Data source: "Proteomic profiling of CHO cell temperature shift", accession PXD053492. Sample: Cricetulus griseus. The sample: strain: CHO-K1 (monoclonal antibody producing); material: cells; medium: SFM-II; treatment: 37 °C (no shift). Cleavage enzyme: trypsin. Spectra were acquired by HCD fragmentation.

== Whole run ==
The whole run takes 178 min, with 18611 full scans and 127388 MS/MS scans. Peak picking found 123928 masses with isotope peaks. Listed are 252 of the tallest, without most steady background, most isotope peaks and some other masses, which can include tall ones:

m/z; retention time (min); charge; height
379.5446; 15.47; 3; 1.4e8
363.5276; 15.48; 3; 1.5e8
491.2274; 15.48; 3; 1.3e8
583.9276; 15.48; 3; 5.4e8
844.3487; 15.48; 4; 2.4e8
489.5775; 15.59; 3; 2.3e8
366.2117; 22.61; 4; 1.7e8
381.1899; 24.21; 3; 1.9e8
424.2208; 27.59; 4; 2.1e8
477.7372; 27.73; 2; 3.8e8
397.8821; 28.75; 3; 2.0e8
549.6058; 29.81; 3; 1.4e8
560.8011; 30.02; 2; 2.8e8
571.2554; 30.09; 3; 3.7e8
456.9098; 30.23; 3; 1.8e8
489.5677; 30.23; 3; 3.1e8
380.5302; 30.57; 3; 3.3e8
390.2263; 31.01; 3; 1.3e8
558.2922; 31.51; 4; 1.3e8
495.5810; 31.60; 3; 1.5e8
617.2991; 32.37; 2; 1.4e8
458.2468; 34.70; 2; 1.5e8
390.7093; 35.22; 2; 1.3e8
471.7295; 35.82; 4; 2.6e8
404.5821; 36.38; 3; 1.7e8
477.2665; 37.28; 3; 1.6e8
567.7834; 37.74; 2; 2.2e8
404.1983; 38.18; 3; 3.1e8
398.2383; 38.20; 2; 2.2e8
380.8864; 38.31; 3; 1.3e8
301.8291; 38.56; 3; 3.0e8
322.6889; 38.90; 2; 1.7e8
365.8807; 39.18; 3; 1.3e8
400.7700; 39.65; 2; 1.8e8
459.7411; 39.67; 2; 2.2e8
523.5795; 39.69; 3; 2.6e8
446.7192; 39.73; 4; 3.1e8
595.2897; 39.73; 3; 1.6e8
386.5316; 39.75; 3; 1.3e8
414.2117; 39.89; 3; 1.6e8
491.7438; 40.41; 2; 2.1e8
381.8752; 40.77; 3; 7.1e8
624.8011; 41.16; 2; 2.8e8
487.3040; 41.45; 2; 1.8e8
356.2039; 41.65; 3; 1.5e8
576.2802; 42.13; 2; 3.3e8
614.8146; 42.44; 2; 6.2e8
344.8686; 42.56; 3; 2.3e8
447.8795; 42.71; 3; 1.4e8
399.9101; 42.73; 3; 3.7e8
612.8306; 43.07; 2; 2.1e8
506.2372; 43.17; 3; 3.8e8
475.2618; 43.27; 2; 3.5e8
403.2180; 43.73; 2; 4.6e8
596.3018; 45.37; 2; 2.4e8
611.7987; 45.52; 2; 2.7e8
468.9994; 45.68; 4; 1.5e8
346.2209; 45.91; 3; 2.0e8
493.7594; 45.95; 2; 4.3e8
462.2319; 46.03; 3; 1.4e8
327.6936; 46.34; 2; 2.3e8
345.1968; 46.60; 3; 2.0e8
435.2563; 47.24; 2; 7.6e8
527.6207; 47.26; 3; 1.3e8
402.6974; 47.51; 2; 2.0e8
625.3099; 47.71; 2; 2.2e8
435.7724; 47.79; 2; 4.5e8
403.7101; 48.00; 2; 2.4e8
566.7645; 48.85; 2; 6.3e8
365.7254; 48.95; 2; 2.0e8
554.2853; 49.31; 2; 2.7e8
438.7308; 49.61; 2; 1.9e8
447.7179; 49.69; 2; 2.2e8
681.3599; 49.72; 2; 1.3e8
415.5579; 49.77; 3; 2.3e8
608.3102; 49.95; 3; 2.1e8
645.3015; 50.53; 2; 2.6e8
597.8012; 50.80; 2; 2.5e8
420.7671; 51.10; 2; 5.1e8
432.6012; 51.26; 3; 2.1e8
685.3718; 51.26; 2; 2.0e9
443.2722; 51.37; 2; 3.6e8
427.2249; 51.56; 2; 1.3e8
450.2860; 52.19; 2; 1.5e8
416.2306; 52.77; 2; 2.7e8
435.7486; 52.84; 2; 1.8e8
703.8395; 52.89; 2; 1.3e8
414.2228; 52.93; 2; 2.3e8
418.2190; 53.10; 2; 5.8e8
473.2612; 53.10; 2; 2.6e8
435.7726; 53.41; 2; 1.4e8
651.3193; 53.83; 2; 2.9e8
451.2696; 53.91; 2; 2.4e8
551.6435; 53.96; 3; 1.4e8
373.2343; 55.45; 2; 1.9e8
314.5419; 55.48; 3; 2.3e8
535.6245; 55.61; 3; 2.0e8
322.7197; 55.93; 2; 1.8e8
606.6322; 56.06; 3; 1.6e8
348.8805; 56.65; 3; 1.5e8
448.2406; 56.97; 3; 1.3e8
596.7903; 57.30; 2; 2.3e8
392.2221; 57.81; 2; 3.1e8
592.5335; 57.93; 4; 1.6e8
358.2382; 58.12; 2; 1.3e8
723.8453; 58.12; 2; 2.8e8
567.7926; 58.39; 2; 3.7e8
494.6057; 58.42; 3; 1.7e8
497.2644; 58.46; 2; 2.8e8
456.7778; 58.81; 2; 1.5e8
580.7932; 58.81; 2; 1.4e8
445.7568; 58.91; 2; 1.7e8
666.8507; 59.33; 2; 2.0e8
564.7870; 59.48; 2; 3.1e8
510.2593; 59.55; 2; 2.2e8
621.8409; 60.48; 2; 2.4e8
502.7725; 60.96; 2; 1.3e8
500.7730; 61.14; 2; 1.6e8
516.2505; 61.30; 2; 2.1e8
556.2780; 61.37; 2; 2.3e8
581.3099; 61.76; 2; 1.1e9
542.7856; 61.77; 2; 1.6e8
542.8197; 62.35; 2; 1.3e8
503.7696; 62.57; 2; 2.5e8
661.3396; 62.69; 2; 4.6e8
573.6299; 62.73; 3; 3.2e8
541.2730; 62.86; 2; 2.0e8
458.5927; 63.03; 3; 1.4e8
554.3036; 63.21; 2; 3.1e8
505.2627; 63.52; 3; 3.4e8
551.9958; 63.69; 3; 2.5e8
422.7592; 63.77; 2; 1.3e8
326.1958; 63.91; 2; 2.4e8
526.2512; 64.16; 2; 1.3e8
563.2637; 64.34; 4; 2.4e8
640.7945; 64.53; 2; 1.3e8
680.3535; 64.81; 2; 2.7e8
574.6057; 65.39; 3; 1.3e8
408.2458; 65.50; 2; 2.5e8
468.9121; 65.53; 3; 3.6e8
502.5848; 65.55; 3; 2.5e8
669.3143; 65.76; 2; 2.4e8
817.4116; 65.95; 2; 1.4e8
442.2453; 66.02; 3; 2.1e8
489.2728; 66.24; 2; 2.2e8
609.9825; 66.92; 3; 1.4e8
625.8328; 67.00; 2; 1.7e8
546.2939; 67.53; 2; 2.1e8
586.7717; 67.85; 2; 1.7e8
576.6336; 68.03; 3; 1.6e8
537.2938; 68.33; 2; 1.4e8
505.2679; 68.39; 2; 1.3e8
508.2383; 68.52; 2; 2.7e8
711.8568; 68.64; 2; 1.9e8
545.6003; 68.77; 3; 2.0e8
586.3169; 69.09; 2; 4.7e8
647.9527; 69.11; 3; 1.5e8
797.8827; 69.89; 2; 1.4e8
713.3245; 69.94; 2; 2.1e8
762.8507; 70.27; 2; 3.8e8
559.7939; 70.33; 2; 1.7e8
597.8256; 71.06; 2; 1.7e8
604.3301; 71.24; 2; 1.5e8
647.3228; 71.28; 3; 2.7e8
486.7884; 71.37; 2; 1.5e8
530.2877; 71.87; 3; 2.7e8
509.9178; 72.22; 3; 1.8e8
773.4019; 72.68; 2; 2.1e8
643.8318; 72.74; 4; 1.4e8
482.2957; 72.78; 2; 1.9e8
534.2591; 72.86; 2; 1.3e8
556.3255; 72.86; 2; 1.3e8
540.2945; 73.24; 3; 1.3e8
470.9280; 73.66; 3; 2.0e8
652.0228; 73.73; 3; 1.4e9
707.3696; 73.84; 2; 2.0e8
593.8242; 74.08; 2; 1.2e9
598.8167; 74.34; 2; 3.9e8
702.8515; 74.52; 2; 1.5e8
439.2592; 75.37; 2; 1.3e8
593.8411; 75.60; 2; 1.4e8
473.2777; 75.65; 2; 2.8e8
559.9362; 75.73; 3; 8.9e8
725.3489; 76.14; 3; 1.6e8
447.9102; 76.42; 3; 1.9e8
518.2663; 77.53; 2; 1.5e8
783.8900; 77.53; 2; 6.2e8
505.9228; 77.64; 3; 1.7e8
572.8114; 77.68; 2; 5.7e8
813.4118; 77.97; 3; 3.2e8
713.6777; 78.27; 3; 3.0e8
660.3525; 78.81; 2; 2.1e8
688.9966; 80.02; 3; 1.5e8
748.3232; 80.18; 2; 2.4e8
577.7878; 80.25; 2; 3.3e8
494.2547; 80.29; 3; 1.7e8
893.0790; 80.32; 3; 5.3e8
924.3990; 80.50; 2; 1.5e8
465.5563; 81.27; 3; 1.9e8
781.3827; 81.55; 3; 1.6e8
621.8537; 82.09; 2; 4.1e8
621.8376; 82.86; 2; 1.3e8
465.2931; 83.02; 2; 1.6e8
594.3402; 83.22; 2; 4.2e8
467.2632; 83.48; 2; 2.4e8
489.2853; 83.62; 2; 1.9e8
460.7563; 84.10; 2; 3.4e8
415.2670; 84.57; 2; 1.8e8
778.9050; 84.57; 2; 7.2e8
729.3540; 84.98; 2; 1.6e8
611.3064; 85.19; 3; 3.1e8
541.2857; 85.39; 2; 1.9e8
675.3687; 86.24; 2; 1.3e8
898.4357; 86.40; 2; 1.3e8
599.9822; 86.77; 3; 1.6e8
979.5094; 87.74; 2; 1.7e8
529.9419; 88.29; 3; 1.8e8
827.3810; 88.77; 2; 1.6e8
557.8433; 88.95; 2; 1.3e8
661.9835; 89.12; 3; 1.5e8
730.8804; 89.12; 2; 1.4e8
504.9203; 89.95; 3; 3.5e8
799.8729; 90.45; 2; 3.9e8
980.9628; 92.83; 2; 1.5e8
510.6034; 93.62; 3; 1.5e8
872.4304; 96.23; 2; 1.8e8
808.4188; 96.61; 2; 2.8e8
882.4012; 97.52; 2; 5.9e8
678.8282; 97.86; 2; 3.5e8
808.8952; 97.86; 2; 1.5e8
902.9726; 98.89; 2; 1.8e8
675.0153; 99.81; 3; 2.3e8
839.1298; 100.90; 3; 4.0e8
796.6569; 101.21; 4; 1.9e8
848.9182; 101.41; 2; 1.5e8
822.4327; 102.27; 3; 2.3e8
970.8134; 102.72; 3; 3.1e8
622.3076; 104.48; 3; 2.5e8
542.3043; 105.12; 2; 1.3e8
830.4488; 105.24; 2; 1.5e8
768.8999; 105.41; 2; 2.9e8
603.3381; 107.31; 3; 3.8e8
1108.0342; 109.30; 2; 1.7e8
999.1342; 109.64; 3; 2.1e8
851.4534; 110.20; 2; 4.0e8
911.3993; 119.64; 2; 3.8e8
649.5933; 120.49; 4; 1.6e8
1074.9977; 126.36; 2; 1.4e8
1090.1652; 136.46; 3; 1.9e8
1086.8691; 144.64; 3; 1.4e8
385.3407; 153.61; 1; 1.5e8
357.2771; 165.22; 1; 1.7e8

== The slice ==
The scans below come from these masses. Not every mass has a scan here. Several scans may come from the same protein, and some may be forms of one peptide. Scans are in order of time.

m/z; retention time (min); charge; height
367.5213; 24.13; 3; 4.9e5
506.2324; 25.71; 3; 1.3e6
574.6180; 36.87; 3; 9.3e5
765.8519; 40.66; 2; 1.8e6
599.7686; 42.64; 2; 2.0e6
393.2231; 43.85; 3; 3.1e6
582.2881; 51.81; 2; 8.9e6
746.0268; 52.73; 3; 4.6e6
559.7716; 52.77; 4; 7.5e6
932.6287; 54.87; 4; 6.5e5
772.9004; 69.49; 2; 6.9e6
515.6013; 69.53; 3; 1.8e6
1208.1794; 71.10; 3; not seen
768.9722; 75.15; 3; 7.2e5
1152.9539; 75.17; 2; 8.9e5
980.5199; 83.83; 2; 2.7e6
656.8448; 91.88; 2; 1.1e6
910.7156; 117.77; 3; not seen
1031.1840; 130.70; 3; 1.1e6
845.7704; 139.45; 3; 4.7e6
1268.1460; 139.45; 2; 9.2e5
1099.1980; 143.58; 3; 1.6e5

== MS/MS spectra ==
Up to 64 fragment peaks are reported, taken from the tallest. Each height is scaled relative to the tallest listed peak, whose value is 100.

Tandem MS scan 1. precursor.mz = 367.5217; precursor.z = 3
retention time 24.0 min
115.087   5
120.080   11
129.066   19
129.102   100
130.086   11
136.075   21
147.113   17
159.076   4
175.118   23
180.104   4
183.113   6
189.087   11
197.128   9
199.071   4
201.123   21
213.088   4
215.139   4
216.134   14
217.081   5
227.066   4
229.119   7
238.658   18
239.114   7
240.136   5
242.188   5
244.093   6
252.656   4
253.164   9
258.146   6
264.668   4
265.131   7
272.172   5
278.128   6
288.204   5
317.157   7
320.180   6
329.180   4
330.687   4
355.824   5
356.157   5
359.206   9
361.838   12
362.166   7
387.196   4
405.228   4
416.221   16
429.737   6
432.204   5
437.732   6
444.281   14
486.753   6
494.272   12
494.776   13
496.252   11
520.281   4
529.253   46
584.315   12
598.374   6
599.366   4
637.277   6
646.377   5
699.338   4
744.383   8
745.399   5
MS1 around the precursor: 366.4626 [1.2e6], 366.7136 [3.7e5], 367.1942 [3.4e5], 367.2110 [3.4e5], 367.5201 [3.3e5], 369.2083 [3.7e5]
First choice: GADLSKPPC(cam)R [99%]
Fragment assignments:
m/z 129.066: b2
m/z 175.118: y1
m/z 244.093: b3
m/z 265.131: y4^2
m/z 329.180: y5^2
m/z 432.204: y3
m/z 486.753: y8^2
m/z 529.253: y4
m/z 744.383: y6

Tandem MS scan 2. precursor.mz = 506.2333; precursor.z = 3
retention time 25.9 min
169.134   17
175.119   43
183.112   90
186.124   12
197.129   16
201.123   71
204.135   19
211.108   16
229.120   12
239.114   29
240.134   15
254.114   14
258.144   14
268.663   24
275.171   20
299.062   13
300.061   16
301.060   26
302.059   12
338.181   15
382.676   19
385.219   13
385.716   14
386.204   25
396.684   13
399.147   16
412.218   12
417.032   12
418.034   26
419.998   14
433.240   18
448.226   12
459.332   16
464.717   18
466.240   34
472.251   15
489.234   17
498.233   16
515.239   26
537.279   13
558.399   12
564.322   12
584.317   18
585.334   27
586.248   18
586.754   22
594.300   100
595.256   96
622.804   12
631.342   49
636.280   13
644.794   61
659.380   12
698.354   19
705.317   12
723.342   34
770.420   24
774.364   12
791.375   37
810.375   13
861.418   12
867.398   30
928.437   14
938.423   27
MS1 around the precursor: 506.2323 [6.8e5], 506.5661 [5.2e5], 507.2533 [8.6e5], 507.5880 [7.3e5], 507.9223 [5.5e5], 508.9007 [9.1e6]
First choice: EVVC(cam)THC(cam)PTGTAGK [99%]
Fragment assignments:
m/z 186.124: y2-18
m/z 201.123: a2
m/z 204.135: y2
m/z 211.108: b2-18
m/z 229.120: b2
m/z 258.144: y3-17
m/z 275.171: y3
m/z 399.147: internal C(cam)TH
m/z 433.240: y5
m/z 464.717: y9^2
m/z 515.239: y10^2
m/z 586.248: y11-18^2
m/z 586.754: y11-17^2
m/z 595.256: y11^2
m/z 631.342: y7
m/z 636.280: y12-17^2
m/z 644.794: y12^2
m/z 791.375: y8
m/z 928.437: y9

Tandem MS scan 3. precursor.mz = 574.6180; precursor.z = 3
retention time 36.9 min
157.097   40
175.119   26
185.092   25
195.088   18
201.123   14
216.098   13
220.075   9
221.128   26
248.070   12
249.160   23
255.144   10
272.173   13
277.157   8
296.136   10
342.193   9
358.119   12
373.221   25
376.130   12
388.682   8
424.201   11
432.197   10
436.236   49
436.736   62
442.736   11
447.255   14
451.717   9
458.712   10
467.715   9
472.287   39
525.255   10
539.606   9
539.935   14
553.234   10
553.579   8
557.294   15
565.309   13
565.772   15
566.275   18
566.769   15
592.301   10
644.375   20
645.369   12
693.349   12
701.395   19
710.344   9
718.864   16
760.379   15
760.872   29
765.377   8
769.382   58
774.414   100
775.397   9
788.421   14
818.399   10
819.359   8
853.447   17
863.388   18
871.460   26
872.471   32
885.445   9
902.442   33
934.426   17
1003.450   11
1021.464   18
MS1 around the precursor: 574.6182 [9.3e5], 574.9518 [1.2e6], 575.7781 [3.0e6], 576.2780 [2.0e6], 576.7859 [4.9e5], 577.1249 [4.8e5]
First choice: SPTYREEASQTVTPR [99%]
Fragment assignments:
m/z 157.097: a2
m/z 175.119: y1
m/z 185.092: b2
m/z 255.144: y2-17
m/z 272.173: y2
m/z 342.193: y6-18^2
m/z 373.221: y3
m/z 432.197: b7^2
m/z 458.712: b8-18^2
m/z 467.715: b8^2
m/z 472.287: y4
m/z 701.395: y6
m/z 710.344: y12-17^2
m/z 718.864: y12^2
m/z 760.379: y13-18^2
m/z 760.872: y13-17^2
m/z 769.382: y13^2
m/z 788.421: y7
m/z 863.388: b7
m/z 934.426: b8
m/z 1003.450: b9-18
m/z 1021.464: b9

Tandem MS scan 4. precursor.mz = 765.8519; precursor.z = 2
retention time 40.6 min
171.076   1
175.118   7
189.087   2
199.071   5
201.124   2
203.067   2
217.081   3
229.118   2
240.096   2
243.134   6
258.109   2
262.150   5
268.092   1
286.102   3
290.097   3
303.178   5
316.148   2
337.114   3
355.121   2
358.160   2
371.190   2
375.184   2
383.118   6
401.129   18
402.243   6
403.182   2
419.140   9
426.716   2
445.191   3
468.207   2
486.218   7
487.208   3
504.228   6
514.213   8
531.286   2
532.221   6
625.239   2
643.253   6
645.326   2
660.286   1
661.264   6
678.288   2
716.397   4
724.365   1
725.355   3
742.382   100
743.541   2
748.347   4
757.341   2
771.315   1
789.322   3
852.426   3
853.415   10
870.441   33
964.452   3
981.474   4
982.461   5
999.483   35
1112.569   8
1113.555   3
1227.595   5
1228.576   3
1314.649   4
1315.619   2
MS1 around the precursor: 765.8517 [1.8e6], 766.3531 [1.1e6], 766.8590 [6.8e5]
First choice: ESSDLEQPNEVQR [99%]
Fragment assignments:
m/z 175.118: y1
m/z 189.087: a2
m/z 199.071: b2-18
m/z 201.124: internal DL-28
m/z 203.067: internal SD
m/z 217.081: b2
m/z 229.118: internal DL
m/z 240.096: internal EQ-18
m/z 243.134: internal LE
m/z 258.109: internal EQ
m/z 286.102: b3-18
m/z 290.097: internal SSD
m/z 303.178: y2
m/z 316.148: internal SDL
m/z 358.160: internal DLE
m/z 371.190: internal LEQ
m/z 401.129: b4-18
m/z 402.243: y3
m/z 403.182: internal SSDL
m/z 419.140: b4
m/z 426.716: y7-18^2
m/z 445.191: internal SDLE
m/z 486.218: internal DLEQ
m/z 504.228: a5
m/z 514.213: b5-18
m/z 531.286: y4
m/z 532.221: b5
m/z 643.253: b6-18
m/z 645.326: y5
m/z 661.264: b6
m/z 724.365: y6-18
m/z 725.355: y6-17
m/z 742.382: y6
m/z 757.341: precursor-17^2
m/z 771.315: b7-18
m/z 789.322: b7
m/z 852.426: y7-18
m/z 853.415: y7-17
m/z 870.441: y7
m/z 981.474: y8-18
m/z 982.461: y8-17
m/z 999.483: y8
m/z 1112.569: y9
m/z 1227.595: y10

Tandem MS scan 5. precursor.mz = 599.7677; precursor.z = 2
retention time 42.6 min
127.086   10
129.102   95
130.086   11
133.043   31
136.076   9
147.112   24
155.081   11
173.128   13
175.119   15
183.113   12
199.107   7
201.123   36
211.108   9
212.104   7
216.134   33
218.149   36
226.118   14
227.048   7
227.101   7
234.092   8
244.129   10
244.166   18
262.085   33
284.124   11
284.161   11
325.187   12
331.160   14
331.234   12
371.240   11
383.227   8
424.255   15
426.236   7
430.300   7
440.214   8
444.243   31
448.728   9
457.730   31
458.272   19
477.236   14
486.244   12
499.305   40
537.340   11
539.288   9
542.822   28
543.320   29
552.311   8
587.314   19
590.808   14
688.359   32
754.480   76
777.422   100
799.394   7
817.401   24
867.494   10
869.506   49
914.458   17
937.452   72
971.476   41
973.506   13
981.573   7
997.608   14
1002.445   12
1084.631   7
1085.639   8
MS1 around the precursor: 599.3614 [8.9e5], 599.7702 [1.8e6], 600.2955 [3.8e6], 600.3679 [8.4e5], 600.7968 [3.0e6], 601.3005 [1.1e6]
First choice: TC(cam)C(cam)PQYTIR [98%]
Fragment assignments:
m/z 133.043: C(cam) immonium
m/z 136.076: Y immonium
m/z 175.119: y1
m/z 234.092: a2
m/z 262.085: b2
m/z 371.240: y3-18
m/z 552.311: y4
m/z 777.422: y6
m/z 937.452: y7
Probable co-eluting peptide: LSKDPNIVIAK, 2+, precursor 599.36. Ions: y1 147.112, b2 201.123, y2 218.149, y3 331.234, y4 430.300, b4 444.243, y7 754.480, b8 867.494, y8 869.506, y10 1084.631

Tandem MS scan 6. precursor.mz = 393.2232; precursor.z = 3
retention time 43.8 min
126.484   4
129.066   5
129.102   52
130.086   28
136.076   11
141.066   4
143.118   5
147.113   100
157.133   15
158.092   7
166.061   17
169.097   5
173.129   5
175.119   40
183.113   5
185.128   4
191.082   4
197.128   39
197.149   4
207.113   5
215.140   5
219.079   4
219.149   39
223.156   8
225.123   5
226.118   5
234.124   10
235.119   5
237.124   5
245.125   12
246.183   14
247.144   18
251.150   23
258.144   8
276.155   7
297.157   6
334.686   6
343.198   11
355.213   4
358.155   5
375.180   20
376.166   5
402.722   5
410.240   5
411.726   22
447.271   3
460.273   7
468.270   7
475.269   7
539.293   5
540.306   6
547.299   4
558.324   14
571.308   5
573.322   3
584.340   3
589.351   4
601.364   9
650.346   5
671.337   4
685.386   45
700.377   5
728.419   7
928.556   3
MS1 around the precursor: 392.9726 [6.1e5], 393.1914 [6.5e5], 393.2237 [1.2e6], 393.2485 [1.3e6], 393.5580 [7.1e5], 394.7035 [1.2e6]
First choice: ELIHPQAIEK [99%]
Fragment assignments:
m/z 129.102: y1-18
m/z 130.086: y1-17
m/z 147.113: y1
m/z 215.140: a2
m/z 225.123: b2-18
m/z 247.144: b4^2
m/z 258.144: y2-18
m/z 276.155: y2
m/z 297.157: internal PQA
m/z 334.686: y6-17^2
m/z 343.198: y6^2
m/z 402.722: y7-18^2
m/z 410.240: internal PQAI
m/z 411.726: y7^2
m/z 460.273: y4
m/z 468.270: y8^2
m/z 475.269: b4-18
m/z 571.308: y5-17
m/z 685.386: y6
m/z 700.377: b6-18

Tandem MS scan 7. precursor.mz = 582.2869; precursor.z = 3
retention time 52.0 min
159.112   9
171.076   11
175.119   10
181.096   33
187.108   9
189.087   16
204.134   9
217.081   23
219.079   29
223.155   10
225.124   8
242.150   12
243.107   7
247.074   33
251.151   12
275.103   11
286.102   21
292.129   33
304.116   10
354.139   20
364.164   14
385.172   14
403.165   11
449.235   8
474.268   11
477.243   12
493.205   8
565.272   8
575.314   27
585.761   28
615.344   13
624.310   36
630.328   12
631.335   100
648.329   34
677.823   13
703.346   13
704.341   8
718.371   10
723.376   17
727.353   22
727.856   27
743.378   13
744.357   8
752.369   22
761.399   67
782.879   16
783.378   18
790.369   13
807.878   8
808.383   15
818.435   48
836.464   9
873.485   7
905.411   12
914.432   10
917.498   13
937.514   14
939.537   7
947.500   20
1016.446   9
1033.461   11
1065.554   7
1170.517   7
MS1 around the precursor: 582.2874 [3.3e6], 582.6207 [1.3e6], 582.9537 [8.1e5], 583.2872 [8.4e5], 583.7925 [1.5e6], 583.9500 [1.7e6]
First choice: YQVAIHQDSPIEC(cam)GK [90%]
Fragment assignments:
m/z 187.108: y2-17
m/z 204.134: y2
m/z 275.103: b2-17
m/z 292.129: b2
m/z 364.164: y3
m/z 493.205: y4
m/z 575.314: b5
m/z 585.761: y10^2
m/z 677.823: y12^2
m/z 703.346: y6
m/z 727.353: y13^2
m/z 727.856: y13^2 M+1
m/z 782.879: y14-17^2
m/z 783.378: y14-17^2 M+1
m/z 790.369: y7
m/z 905.411: y8
m/z 1016.446: y9-17
m/z 1033.461: y9
m/z 1170.517: y10
Probable co-eluting peptide: DMVGIAQTGSGK, 2+, precursor 582.29. Ions: b2 247.074, b4 403.165, y5 449.235, y7 648.329, y9 818.435, y10 917.498

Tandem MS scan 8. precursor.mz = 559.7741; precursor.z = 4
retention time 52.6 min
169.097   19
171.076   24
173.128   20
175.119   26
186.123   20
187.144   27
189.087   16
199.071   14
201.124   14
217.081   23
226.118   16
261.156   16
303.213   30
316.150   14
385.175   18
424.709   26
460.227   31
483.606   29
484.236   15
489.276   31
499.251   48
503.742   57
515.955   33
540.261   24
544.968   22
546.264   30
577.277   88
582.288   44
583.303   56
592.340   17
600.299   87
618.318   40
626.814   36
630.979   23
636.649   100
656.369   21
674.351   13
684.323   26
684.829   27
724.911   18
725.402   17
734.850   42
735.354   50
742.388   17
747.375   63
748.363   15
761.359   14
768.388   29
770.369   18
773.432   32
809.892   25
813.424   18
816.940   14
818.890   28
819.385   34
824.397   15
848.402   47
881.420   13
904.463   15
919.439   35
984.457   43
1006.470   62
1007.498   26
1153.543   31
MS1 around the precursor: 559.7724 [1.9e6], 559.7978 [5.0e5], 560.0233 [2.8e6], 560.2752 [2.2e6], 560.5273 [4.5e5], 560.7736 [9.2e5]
First choice: KGSPETPATDVFSATEEGEKR [99%]
Fragment assignments:
m/z 169.097: b2-17
m/z 175.119: y1
m/z 186.123: b2
m/z 189.087: internal TD-28
m/z 199.071: internal TD-18
m/z 217.081: internal TD
m/z 303.213: y2
m/z 316.150: internal TDV
m/z 424.709: y7^2
m/z 460.227: y8^2
m/z 484.236: internal PATDV
m/z 489.276: y4
m/z 499.251: b5
m/z 503.742: y9^2
m/z 546.264: y15^3
m/z 577.277: y10^2
m/z 582.288: b6-18
m/z 600.299: b6
m/z 618.318: y5
m/z 626.814: y11^2
m/z 684.323: y12^2
m/z 684.829: y12^2 M+1
m/z 734.850: y13^2
m/z 735.354: y13^2 M+1
m/z 761.359: y14-18^2
m/z 768.388: b8
m/z 770.369: y14^2
m/z 809.892: b16^2
m/z 818.890: y15^2
m/z 819.385: y15^2 M+1
m/z 848.402: y7
m/z 919.439: y8
m/z 984.457: b10
m/z 1006.470: y9
m/z 1153.543: y10

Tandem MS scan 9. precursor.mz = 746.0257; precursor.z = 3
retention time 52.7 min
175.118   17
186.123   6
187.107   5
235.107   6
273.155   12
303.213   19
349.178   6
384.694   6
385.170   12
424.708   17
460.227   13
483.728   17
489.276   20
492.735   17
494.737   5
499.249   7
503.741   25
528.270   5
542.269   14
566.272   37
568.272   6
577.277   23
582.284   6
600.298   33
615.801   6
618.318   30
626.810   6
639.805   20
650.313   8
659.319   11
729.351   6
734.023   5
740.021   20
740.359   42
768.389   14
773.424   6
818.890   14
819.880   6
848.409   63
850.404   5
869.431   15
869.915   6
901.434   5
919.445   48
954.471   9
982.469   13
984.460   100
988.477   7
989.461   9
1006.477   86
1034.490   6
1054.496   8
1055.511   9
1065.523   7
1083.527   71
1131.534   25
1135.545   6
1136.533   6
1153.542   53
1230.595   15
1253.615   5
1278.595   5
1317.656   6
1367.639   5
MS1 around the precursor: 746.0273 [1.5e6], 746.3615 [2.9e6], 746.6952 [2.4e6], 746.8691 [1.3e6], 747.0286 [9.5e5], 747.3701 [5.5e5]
The same neutral mass as scan 8, at another charge and at about the same time. Recurring here: scan 8's y8, y8^2, y9, y9^2, y10, y10^2, y11^2 and y15^2.
First choice: KGSPETPATDVFSATEEGEKR [99%]
Fragment assignments:
m/z 175.118: y1
m/z 186.123: b2
m/z 235.107: internal FS
m/z 273.155: b3
m/z 303.213: y2
m/z 349.178: b7^2
m/z 384.694: b8^2
m/z 385.170: internal PATD
m/z 424.708: y7^2
m/z 460.227: y8^2
m/z 483.728: b10-18^2
m/z 489.276: y4
m/z 492.735: b10^2
m/z 494.737: y9-18^2
m/z 499.249: b5
m/z 503.741: y9^2
m/z 542.269: b11^2
m/z 568.272: y10-18^2
m/z 577.277: y10^2
m/z 582.284: b6-18
m/z 600.298: b6
m/z 615.801: b12^2
m/z 618.318: y5
m/z 626.810: y11^2
m/z 650.313: b13-18^2
m/z 659.319: b13^2
m/z 729.351: y6-18
m/z 740.021: precursor-18^3
m/z 740.359: precursor-17^3
m/z 768.389: b8
m/z 818.890: y15^2
m/z 848.409: y7
m/z 869.431: b9
m/z 901.434: y8-18
m/z 919.445: y8
m/z 982.469: y18^2
m/z 984.460: b10
m/z 1006.477: y9
m/z 1054.496: y20^2
m/z 1065.523: b11-18
m/z 1083.527: b11
m/z 1135.545: y10-18
m/z 1153.542: y10
m/z 1230.595: b12
m/z 1367.639: y12

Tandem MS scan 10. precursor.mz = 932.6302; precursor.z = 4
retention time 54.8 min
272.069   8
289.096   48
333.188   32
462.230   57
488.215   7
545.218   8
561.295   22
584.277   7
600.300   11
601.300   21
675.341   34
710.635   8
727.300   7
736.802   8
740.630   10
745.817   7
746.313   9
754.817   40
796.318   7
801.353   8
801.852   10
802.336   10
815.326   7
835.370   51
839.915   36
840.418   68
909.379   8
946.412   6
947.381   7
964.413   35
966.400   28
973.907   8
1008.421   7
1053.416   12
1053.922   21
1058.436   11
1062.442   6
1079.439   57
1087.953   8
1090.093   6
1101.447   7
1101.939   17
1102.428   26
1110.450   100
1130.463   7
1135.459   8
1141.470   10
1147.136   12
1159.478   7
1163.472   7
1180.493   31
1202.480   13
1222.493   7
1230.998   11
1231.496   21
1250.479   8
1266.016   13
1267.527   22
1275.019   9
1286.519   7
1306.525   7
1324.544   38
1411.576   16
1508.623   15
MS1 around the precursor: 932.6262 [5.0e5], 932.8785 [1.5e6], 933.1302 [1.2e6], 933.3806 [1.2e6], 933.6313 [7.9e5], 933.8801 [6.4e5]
First choice: C(cam)QPGFHSLTEAGC(cam)RPC(cam)SC(cam)NPSGSTDEC(cam)NVETGR [99%]
Fragment assignments:
m/z 272.069: b2-17
m/z 289.096: b2
m/z 333.188: y3
m/z 462.230: y4
m/z 545.218: internal PSGSTD
m/z 561.295: y5
m/z 675.341: y6
m/z 727.300: b6
m/z 740.630: b19^3
m/z 745.817: y14-18^2
m/z 746.313: y14-17^2
m/z 754.817: y14^2
m/z 796.318: b7-18
m/z 801.353: b14^2
m/z 801.852: b14^2 M+1
m/z 835.370: y7
m/z 946.412: y8-18
m/z 947.381: y8-17
m/z 964.413: y8
m/z 1053.416: b18^2
m/z 1053.922: b18^2 M+1
m/z 1079.439: y9
m/z 1101.447: b19-18^2
m/z 1101.939: b19-17^2
m/z 1110.450: b19^2
m/z 1147.136: y31^3
m/z 1163.472: y10-17
m/z 1180.493: y10
m/z 1202.480: b21^2
m/z 1222.493: b22-17^2
m/z 1230.998: b22^2
m/z 1231.496: b22^2 M+1
m/z 1250.479: y22^2
m/z 1266.016: b23-17^2
m/z 1267.527: y11
m/z 1306.525: y12-18
m/z 1324.544: y12
m/z 1411.576: y13
m/z 1508.623: y14

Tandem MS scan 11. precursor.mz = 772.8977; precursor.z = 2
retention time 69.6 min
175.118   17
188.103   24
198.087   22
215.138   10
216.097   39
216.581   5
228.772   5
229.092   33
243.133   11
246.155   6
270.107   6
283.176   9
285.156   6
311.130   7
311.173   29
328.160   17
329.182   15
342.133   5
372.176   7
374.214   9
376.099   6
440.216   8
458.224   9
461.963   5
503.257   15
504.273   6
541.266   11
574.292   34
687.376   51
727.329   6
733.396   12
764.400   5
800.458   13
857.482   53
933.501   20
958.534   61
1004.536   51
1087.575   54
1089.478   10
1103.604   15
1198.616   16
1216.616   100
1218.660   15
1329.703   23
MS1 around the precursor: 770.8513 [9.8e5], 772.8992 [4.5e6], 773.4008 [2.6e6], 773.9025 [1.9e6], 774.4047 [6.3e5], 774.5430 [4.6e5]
First choice: NTIEETGILAEQAR [99%]
Fragment assignments:
m/z 175.118: y1
m/z 188.103: a2
m/z 198.087: b2-18
m/z 215.138: internal TI
m/z 216.097: b2
m/z 243.133: internal IE
m/z 246.155: y2
m/z 311.173: b3-18
m/z 329.182: b3
m/z 372.176: internal IEE
m/z 374.214: y3
m/z 440.216: b4-18
m/z 458.224: b4
m/z 503.257: y4
m/z 574.292: y5
m/z 687.376: y6
m/z 727.329: b7-18
m/z 800.458: y7
m/z 857.482: y8
m/z 958.534: y9
m/z 1087.575: y10
m/z 1198.616: y11-18
m/z 1216.616: y11
m/z 1329.703: y12

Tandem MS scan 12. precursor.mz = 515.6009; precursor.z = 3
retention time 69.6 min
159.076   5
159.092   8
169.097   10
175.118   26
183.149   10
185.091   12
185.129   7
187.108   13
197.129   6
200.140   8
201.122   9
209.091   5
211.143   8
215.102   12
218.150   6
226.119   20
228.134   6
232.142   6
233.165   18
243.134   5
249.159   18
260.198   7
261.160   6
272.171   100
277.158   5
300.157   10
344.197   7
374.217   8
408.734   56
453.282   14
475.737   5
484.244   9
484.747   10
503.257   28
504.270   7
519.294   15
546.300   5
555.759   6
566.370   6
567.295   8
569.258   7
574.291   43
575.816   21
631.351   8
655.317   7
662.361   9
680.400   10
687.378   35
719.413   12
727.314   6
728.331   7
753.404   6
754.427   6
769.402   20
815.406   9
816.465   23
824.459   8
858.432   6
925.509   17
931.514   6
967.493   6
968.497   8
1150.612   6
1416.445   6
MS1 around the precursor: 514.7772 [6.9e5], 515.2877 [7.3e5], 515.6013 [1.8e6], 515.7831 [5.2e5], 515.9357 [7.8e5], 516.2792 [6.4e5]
Same neutral mass as scan 11, in a different charge state and at about the same time. Recurring here: scan 11's y1, y3, y4, y5 and y6.
First choice: NTIEETGILAEQAR [90%]
Fragment assignments:
m/z 175.118: y1
m/z 344.197: y6^2
m/z 374.217: y3
m/z 503.257: y4
m/z 569.258: b5-18
m/z 574.291: y5
m/z 687.378: y6
m/z 727.314: b7-18
m/z 858.432: b8

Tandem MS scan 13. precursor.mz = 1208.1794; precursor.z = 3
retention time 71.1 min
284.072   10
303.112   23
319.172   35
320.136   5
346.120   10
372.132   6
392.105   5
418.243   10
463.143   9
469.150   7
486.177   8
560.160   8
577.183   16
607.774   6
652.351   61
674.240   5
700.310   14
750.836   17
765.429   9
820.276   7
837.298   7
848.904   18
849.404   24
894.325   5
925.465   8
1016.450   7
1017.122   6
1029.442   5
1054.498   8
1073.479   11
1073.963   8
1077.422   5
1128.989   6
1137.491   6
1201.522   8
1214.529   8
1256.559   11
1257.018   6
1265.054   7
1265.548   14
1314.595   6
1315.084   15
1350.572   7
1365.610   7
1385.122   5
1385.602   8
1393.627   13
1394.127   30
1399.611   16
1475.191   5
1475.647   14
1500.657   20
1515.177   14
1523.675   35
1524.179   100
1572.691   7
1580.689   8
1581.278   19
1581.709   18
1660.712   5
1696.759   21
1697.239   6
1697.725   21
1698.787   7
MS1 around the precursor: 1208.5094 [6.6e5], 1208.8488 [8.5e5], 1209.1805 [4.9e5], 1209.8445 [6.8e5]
First choice: AC(cam)AC(cam)NPYGTVQQQSSC(cam)NPVTGQC(cam)EC(cam)LPHVSGR [99%]
Fragment assignments:
m/z 303.112: b3
m/z 319.172: y3
m/z 346.120: internal AC(cam)N
m/z 372.132: internal C(cam)NP
m/z 392.105: internal C(cam)AC(cam)
m/z 418.243: y4
m/z 463.143: b4
m/z 560.160: b5-17
m/z 577.183: b5
m/z 607.774: y10^2
m/z 652.351: y6
m/z 674.240: b6
m/z 700.310: y12^2
m/z 750.836: y13^2
m/z 765.429: y7
m/z 820.276: b7-17
m/z 837.298: b7
m/z 848.904: y15^2
m/z 849.404: y15^2 M+1
m/z 894.325: b8
m/z 925.465: y8
m/z 1029.442: y18^2
m/z 1054.498: y9
m/z 1077.422: b10-17
m/z 1214.529: y10
m/z 1256.559: y22-17^2
m/z 1265.054: y22^2
m/z 1265.548: y22^2 M+1
m/z 1314.595: y23^2
m/z 1350.572: b12
m/z 1385.122: y25-17^2
m/z 1393.627: y25^2
m/z 1394.127: y25^2 M+1
m/z 1399.611: y12
m/z 1500.657: y13
m/z 1515.177: y27-17^2
m/z 1523.675: y27^2
m/z 1524.179: y27^2 M+1
m/z 1580.689: y28^2
m/z 1581.709: y14-18
m/z 1660.712: y29^2
m/z 1696.759: y15

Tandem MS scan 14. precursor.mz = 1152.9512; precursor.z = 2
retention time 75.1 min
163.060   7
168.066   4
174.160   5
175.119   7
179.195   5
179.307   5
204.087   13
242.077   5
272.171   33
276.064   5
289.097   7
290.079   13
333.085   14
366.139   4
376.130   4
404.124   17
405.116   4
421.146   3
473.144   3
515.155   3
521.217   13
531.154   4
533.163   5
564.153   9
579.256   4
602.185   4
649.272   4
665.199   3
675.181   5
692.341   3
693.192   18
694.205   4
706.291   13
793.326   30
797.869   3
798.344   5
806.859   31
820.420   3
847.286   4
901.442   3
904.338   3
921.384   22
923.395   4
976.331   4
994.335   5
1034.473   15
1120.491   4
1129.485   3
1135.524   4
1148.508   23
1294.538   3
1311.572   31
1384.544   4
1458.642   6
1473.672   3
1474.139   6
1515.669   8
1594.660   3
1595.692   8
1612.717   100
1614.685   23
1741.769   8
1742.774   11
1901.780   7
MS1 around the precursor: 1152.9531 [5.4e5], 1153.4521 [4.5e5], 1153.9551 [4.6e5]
First choice: DC(cam)GAC(cam)EPGFYNLQSGQGC(cam)ER [99%]
Fragment assignments:
m/z 175.119: y1
m/z 276.064: b2
m/z 289.097: internal C(cam)GA
m/z 290.079: internal C(cam)E
m/z 333.085: b3
m/z 376.130: a4
m/z 404.124: b4
m/z 521.217: y4
m/z 564.153: b5
m/z 579.256: internal PGFYN
m/z 649.272: y5
m/z 665.199: a6
m/z 675.181: b6-18
m/z 692.341: internal PGFYNL
m/z 693.192: b6
m/z 706.291: y6
m/z 793.326: y7
m/z 797.869: y14-18^2
m/z 798.344: y14-17^2
m/z 806.859: y14^2
m/z 847.286: b8
m/z 921.384: y8
m/z 976.331: b9-18
m/z 994.335: b9
m/z 1034.473: y9
m/z 1148.508: y10
m/z 1294.538: y11-17
m/z 1311.572: y11
m/z 1384.544: b12
m/z 1458.642: y12
m/z 1515.669: y13
m/z 1595.692: y14-17
m/z 1612.717: y14
m/z 1741.769: y15
m/z 1742.774: y15 M+1
m/z 1901.780: y16

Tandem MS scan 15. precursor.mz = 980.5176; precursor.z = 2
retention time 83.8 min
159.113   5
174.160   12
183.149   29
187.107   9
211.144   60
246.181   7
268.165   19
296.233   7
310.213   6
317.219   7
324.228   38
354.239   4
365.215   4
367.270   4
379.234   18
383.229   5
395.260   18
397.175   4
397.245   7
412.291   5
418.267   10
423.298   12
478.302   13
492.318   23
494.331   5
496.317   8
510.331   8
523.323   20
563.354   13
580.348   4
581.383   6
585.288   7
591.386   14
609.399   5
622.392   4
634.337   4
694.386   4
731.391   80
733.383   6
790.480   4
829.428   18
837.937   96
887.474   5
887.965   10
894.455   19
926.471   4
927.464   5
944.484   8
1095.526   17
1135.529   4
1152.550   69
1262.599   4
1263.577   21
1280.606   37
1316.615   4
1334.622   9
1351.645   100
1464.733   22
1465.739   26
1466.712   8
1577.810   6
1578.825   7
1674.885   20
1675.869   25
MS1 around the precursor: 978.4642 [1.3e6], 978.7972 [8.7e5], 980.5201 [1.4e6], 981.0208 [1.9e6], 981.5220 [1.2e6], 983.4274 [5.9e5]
First choice: VSVPLIAQGNSYPSETAVK [99%]
Fragment assignments:
m/z 159.113: a2
m/z 183.149: internal PL-28
m/z 187.107: b2
m/z 211.144: internal PL
m/z 246.181: y2
m/z 268.165: b3-18
m/z 310.213: internal VPL
m/z 317.219: y3
m/z 324.228: internal PLI
m/z 365.215: b4-18
m/z 383.229: b4
m/z 397.245: internal SVPL
m/z 418.267: y4
m/z 423.298: internal VPLI
m/z 478.302: b5-18
m/z 496.317: b5
m/z 523.323: internal PLIAQ
m/z 580.348: internal PLIAQG
m/z 585.288: internal PSETAV
m/z 591.386: b6-18
m/z 609.399: b6
m/z 634.337: y6
m/z 731.391: y7
m/z 790.480: b8-18
m/z 829.428: y16-17^2
m/z 837.937: y16^2
m/z 887.474: y17^2
m/z 894.455: y8
m/z 1095.526: y10
m/z 1135.529: y11-17
m/z 1152.550: y11
m/z 1262.599: y12-18
m/z 1263.577: y12-17
m/z 1280.606: y12
m/z 1334.622: y13-17
m/z 1351.645: y13
m/z 1464.733: y14
m/z 1465.739: y14 M+1
m/z 1577.810: y15
m/z 1578.825: y15 M+1
m/z 1674.885: y16

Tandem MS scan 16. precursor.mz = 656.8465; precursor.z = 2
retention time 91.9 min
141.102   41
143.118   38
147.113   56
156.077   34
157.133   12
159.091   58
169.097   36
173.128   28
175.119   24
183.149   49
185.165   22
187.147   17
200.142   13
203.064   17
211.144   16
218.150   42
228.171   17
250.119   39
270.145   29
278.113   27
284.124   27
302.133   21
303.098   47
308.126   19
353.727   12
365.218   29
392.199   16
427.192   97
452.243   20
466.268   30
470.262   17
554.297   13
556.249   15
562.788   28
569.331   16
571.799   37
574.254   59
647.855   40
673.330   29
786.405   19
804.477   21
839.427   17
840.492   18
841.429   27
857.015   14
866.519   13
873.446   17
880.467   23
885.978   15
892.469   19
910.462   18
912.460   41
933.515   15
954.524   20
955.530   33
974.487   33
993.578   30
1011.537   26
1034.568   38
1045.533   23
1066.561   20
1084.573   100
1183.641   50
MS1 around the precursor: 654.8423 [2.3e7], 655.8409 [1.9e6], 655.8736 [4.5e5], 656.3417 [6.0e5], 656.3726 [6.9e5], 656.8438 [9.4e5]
First choice: GLPATSLVFPSSH [99%]
Fragment assignments:
m/z 143.118: a2
m/z 156.077: y1
m/z 270.145: internal PAT
m/z 427.192: y4
m/z 470.262: internal PATSL
m/z 556.249: y5-18
m/z 562.788: y11-18^2
m/z 569.331: internal PATSLV
m/z 571.799: y11^2
m/z 574.254: y5
m/z 673.330: y6
m/z 786.405: y7
m/z 873.446: y8
m/z 974.487: y9
m/z 1045.533: y10

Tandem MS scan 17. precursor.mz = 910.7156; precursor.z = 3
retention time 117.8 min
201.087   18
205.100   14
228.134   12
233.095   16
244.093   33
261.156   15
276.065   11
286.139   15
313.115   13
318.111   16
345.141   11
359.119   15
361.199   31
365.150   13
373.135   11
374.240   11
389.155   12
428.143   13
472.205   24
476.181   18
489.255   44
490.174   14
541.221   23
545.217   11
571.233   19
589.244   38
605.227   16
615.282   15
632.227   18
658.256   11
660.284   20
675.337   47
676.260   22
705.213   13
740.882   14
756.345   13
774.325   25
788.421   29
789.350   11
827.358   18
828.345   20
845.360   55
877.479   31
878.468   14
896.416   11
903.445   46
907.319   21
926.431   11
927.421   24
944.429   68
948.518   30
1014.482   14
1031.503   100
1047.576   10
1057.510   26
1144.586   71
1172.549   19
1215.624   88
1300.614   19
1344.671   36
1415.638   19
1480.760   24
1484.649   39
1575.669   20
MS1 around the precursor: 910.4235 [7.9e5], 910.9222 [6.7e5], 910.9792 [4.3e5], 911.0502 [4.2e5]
First choice: GNC(cam)EDEPMDSTMEDAVAGDFALINK at M+1 [85%] or none of these [15%]
Fragment assignments:
m/z 261.156: y2
m/z 374.240: y3
m/z 705.213: b6
m/z 877.479: y8
m/z 948.518: y9
m/z 1047.576: y10
m/z 1215.624: y12-18
m/z 1344.671: y13-18

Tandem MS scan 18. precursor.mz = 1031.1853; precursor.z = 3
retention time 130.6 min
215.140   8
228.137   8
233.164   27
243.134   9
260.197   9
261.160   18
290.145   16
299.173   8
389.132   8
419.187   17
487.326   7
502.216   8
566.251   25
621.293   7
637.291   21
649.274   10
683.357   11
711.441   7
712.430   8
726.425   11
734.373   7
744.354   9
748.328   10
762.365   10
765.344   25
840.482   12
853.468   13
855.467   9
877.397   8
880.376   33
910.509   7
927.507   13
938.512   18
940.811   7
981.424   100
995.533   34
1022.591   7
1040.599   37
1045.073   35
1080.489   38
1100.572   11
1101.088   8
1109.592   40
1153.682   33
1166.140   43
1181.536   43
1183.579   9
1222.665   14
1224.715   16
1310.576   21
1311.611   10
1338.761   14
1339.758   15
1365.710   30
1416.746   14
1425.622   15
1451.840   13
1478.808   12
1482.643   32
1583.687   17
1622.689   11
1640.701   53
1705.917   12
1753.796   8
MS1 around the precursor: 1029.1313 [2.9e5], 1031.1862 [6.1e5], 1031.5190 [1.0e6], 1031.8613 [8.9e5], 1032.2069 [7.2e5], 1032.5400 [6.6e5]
First choice: VKLQELESLIANLGTGDETVTDQAFEDR [99%]
Fragment assignments:
m/z 215.140: internal EL-28
m/z 243.134: internal EL
m/z 290.145: y2
m/z 299.173: internal IAN
m/z 419.187: y3
m/z 566.251: y4
m/z 637.291: y5
m/z 711.441: b6
m/z 726.425: b13^2
m/z 748.328: y6-17
m/z 765.344: y6
m/z 840.482: b7
m/z 877.397: y16^2
m/z 880.376: y7
m/z 927.507: b8
m/z 981.424: y8
m/z 1022.591: b9-18
m/z 1040.599: b9
m/z 1080.489: y9
m/z 1153.682: b10
m/z 1181.536: y10
m/z 1224.715: b11
m/z 1310.576: y11
m/z 1338.761: b12
m/z 1339.758: b12 M+1
m/z 1425.622: y12
m/z 1451.840: b13
m/z 1482.643: y13
m/z 1583.687: y14
m/z 1622.689: y15-18
m/z 1640.701: y15
m/z 1753.796: y16

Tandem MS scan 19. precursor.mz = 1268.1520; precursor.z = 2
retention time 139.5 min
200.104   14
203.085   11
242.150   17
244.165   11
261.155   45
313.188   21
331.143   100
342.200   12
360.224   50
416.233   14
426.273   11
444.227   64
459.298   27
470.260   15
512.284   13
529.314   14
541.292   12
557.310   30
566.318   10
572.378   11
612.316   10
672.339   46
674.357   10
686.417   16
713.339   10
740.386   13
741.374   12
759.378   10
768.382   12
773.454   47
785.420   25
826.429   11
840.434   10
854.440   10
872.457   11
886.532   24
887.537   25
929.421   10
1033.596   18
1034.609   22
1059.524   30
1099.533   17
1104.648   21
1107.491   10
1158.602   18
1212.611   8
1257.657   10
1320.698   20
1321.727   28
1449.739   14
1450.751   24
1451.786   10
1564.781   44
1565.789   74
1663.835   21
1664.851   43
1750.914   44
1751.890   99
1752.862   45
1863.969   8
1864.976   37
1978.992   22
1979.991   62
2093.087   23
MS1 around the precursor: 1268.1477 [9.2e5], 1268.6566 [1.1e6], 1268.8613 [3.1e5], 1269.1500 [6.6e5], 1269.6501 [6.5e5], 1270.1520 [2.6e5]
First choice: MAQLLDLSVDESEAFLSNLVVNK [99%]
Fragment assignments:
m/z 200.104: internal AQ
m/z 203.085: b2
m/z 242.150: internal QL
m/z 261.155: y2
m/z 313.188: internal AQL
m/z 331.143: b3
m/z 342.200: internal LLD
m/z 360.224: y3
m/z 416.233: a4
m/z 426.273: internal AQLL
m/z 444.227: b4
m/z 459.298: y4
m/z 470.260: internal QLLD
m/z 529.314: a5
m/z 557.310: b5
m/z 572.378: y5
m/z 672.339: b6
m/z 686.417: y6
m/z 773.454: y7
m/z 785.420: b7
m/z 854.440: b8-18
m/z 872.457: b8
m/z 886.532: y8
m/z 887.537: y8 M+1
m/z 1033.596: y9
m/z 1104.648: y10
m/z 1158.602: y21-17^2
m/z 1320.698: y12
m/z 1449.739: y13
m/z 1450.751: y13 M+1
m/z 1564.781: y14
m/z 1565.789: y14 M+1
m/z 1663.835: y15
m/z 1863.969: y17
m/z 1978.992: y18

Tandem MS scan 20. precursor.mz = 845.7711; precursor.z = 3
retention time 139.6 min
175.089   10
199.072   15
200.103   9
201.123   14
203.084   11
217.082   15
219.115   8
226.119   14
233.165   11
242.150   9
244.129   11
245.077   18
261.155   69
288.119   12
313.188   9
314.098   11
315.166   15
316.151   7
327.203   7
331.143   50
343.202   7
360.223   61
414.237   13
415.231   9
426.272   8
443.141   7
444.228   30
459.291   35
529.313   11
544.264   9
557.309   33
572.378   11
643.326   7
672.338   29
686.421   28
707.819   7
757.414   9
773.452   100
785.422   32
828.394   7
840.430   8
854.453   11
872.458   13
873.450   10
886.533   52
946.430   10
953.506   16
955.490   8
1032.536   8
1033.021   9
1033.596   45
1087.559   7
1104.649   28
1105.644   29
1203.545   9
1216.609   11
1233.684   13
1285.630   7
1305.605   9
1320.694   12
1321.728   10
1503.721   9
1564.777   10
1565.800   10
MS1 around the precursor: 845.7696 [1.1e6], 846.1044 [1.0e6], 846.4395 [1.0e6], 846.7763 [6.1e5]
The same neutral mass as scan 19, in a different charge state and at about the same time. The peaks in common include scan 19's y4, y5, y6, y7, y8, y9, y10 and y14.
First choice: MAQLLDLSVDESEAFLSNLVVNK [99%]
Fragment assignments:
m/z 175.089: a2
m/z 199.072: internal ES-18
m/z 200.103: internal AQ
m/z 201.123: internal LS
m/z 203.084: b2
m/z 217.082: internal ES
m/z 219.115: internal AF
m/z 242.150: internal QL
m/z 244.129: y2-17
m/z 245.077: internal DE
m/z 261.155: y2
m/z 288.119: internal SEA
m/z 313.188: internal AQL
m/z 315.166: internal LSN
m/z 316.151: internal DLS
m/z 327.203: internal NLV
m/z 331.143: b3
m/z 343.202: y3-17
m/z 360.223: y3
m/z 414.237: internal SNLV
m/z 426.272: internal AQLL
m/z 444.228: b4
m/z 459.291: y4
m/z 529.313: a5
m/z 557.309: b5
m/z 572.378: y5
m/z 672.338: b6
m/z 686.421: y6
m/z 773.452: y7
m/z 785.422: b7
m/z 854.453: b8-18
m/z 872.458: b8
m/z 886.533: y8
m/z 953.506: b9-18
m/z 1033.596: y9
m/z 1104.649: y10
m/z 1105.644: y10 M+1
m/z 1233.684: y11
m/z 1564.777: y14

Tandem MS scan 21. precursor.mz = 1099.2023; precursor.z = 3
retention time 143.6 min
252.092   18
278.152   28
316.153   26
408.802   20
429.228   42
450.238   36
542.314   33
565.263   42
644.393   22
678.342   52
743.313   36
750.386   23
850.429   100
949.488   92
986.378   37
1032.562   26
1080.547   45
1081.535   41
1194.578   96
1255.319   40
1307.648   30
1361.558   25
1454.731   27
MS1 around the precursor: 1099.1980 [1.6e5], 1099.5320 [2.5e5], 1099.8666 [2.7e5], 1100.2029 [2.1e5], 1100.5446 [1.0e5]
First choice: ISLDLLSNPLC(cam)EQDQDFLNMVTALDTAMK [90%]
Fragment assignments:
m/z 278.152: y2
m/z 429.228: b4
m/z 450.238: y4
m/z 542.314: b5
m/z 565.263: y5
m/z 678.342: y6
m/z 850.429: y8
m/z 949.488: y9
m/z 1080.547: y10
m/z 1194.578: y11
m/z 1307.648: y12
m/z 1454.731: y13

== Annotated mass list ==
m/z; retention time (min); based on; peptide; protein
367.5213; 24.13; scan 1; GADLSKPPC(cam)R; Ate1
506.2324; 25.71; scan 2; EVVC(cam)THC(cam)PTGTAGK; Lamc1
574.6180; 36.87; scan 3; SPTYREEASQTVTPR; Protein PML (G3HEI4)
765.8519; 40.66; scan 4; ESSDLEQPNEVQR; Protein PML (G3HEI4)
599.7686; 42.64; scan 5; TC(cam)C(cam)PQYTIR; Ate1
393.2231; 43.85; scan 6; ELIHPQAIEK; Ate1
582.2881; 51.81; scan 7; YQVAIHQDSPIEC(cam)GK; Ate1
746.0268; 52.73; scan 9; KGSPETPATDVFSATEEGEKR; Psmd12
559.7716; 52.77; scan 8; KGSPETPATDVFSATEEGEKR; Psmd12
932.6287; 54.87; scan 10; C(cam)QPGFHSLTEAGC(cam)RPC(cam)SC(cam)NPSGSTDEC(cam)NVETGR; Lamc1
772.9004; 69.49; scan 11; NTIEETGILAEQAR; Lamc1
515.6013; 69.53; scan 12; NTIEETGILAEQAR; Lamc1
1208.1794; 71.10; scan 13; AC(cam)AC(cam)NPYGTVQQQSSC(cam)NPVTGQC(cam)EC(cam)LPHVSGR; Lamc1
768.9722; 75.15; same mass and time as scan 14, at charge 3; DC(cam)GAC(cam)EPGFYNLQSGQGC(cam)ER; Lamc1
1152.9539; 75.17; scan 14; DC(cam)GAC(cam)EPGFYNLQSGQGC(cam)ER; Lamc1
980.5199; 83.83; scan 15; VSVPLIAQGNSYPSETAVK; Lamc1
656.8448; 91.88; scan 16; GLPATSLVFPSSH; Protein PML (G3HEI4)
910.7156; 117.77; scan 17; GNC(cam)EDEPMDSTMEDAVAGDFALINK at M+1; Ate1
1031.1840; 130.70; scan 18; VKLQELESLIANLGTGDETVTDQAFEDR; Lamc1
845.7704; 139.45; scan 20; MAQLLDLSVDESEAFLSNLVVNK; Psmd12
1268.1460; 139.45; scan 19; MAQLLDLSVDESEAFLSNLVVNK; Psmd12
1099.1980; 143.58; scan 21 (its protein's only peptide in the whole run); ISLDLLSNPLC(cam)EQDQDFLNMVTALDTAMK; Bin3 (rests on one peptide)

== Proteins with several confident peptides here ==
- Scans 1, 5, 6, 7 and 17: 5 peptides of Arginyl-tRNA--protein transferase 1 (Ate1, A0A8C2MA08). These scans cover residues 70-78, 109-133, 169-178, 199-208 and 342-356 of its 563 residues.
- Scans 2, 10, 11, 12, 13, 14, 15 and 18: 7 peptides of Laminin subunit gamma-1 (Lamc1, A0A8C2LYC0). These scans cover residues 428-460, 602-620, 787-800, 881-932, 1045-1072 and 1120-1133 of its 1607 residues.
- Scans 3, 4 and 16: 3 peptides of Protein PML (I79_008968, G3HEI4). These scans cover residues 363-375, 410-424 and 528-540 of its 540 residues.
- Scans 8, 9, 19 and 20: 2 peptides of 26S proteasome non-ATPase regulatory subunit 12 (Psmd12, A0A9J7GC45). These scans cover residues 330-350 and 378-400 of its 456 residues.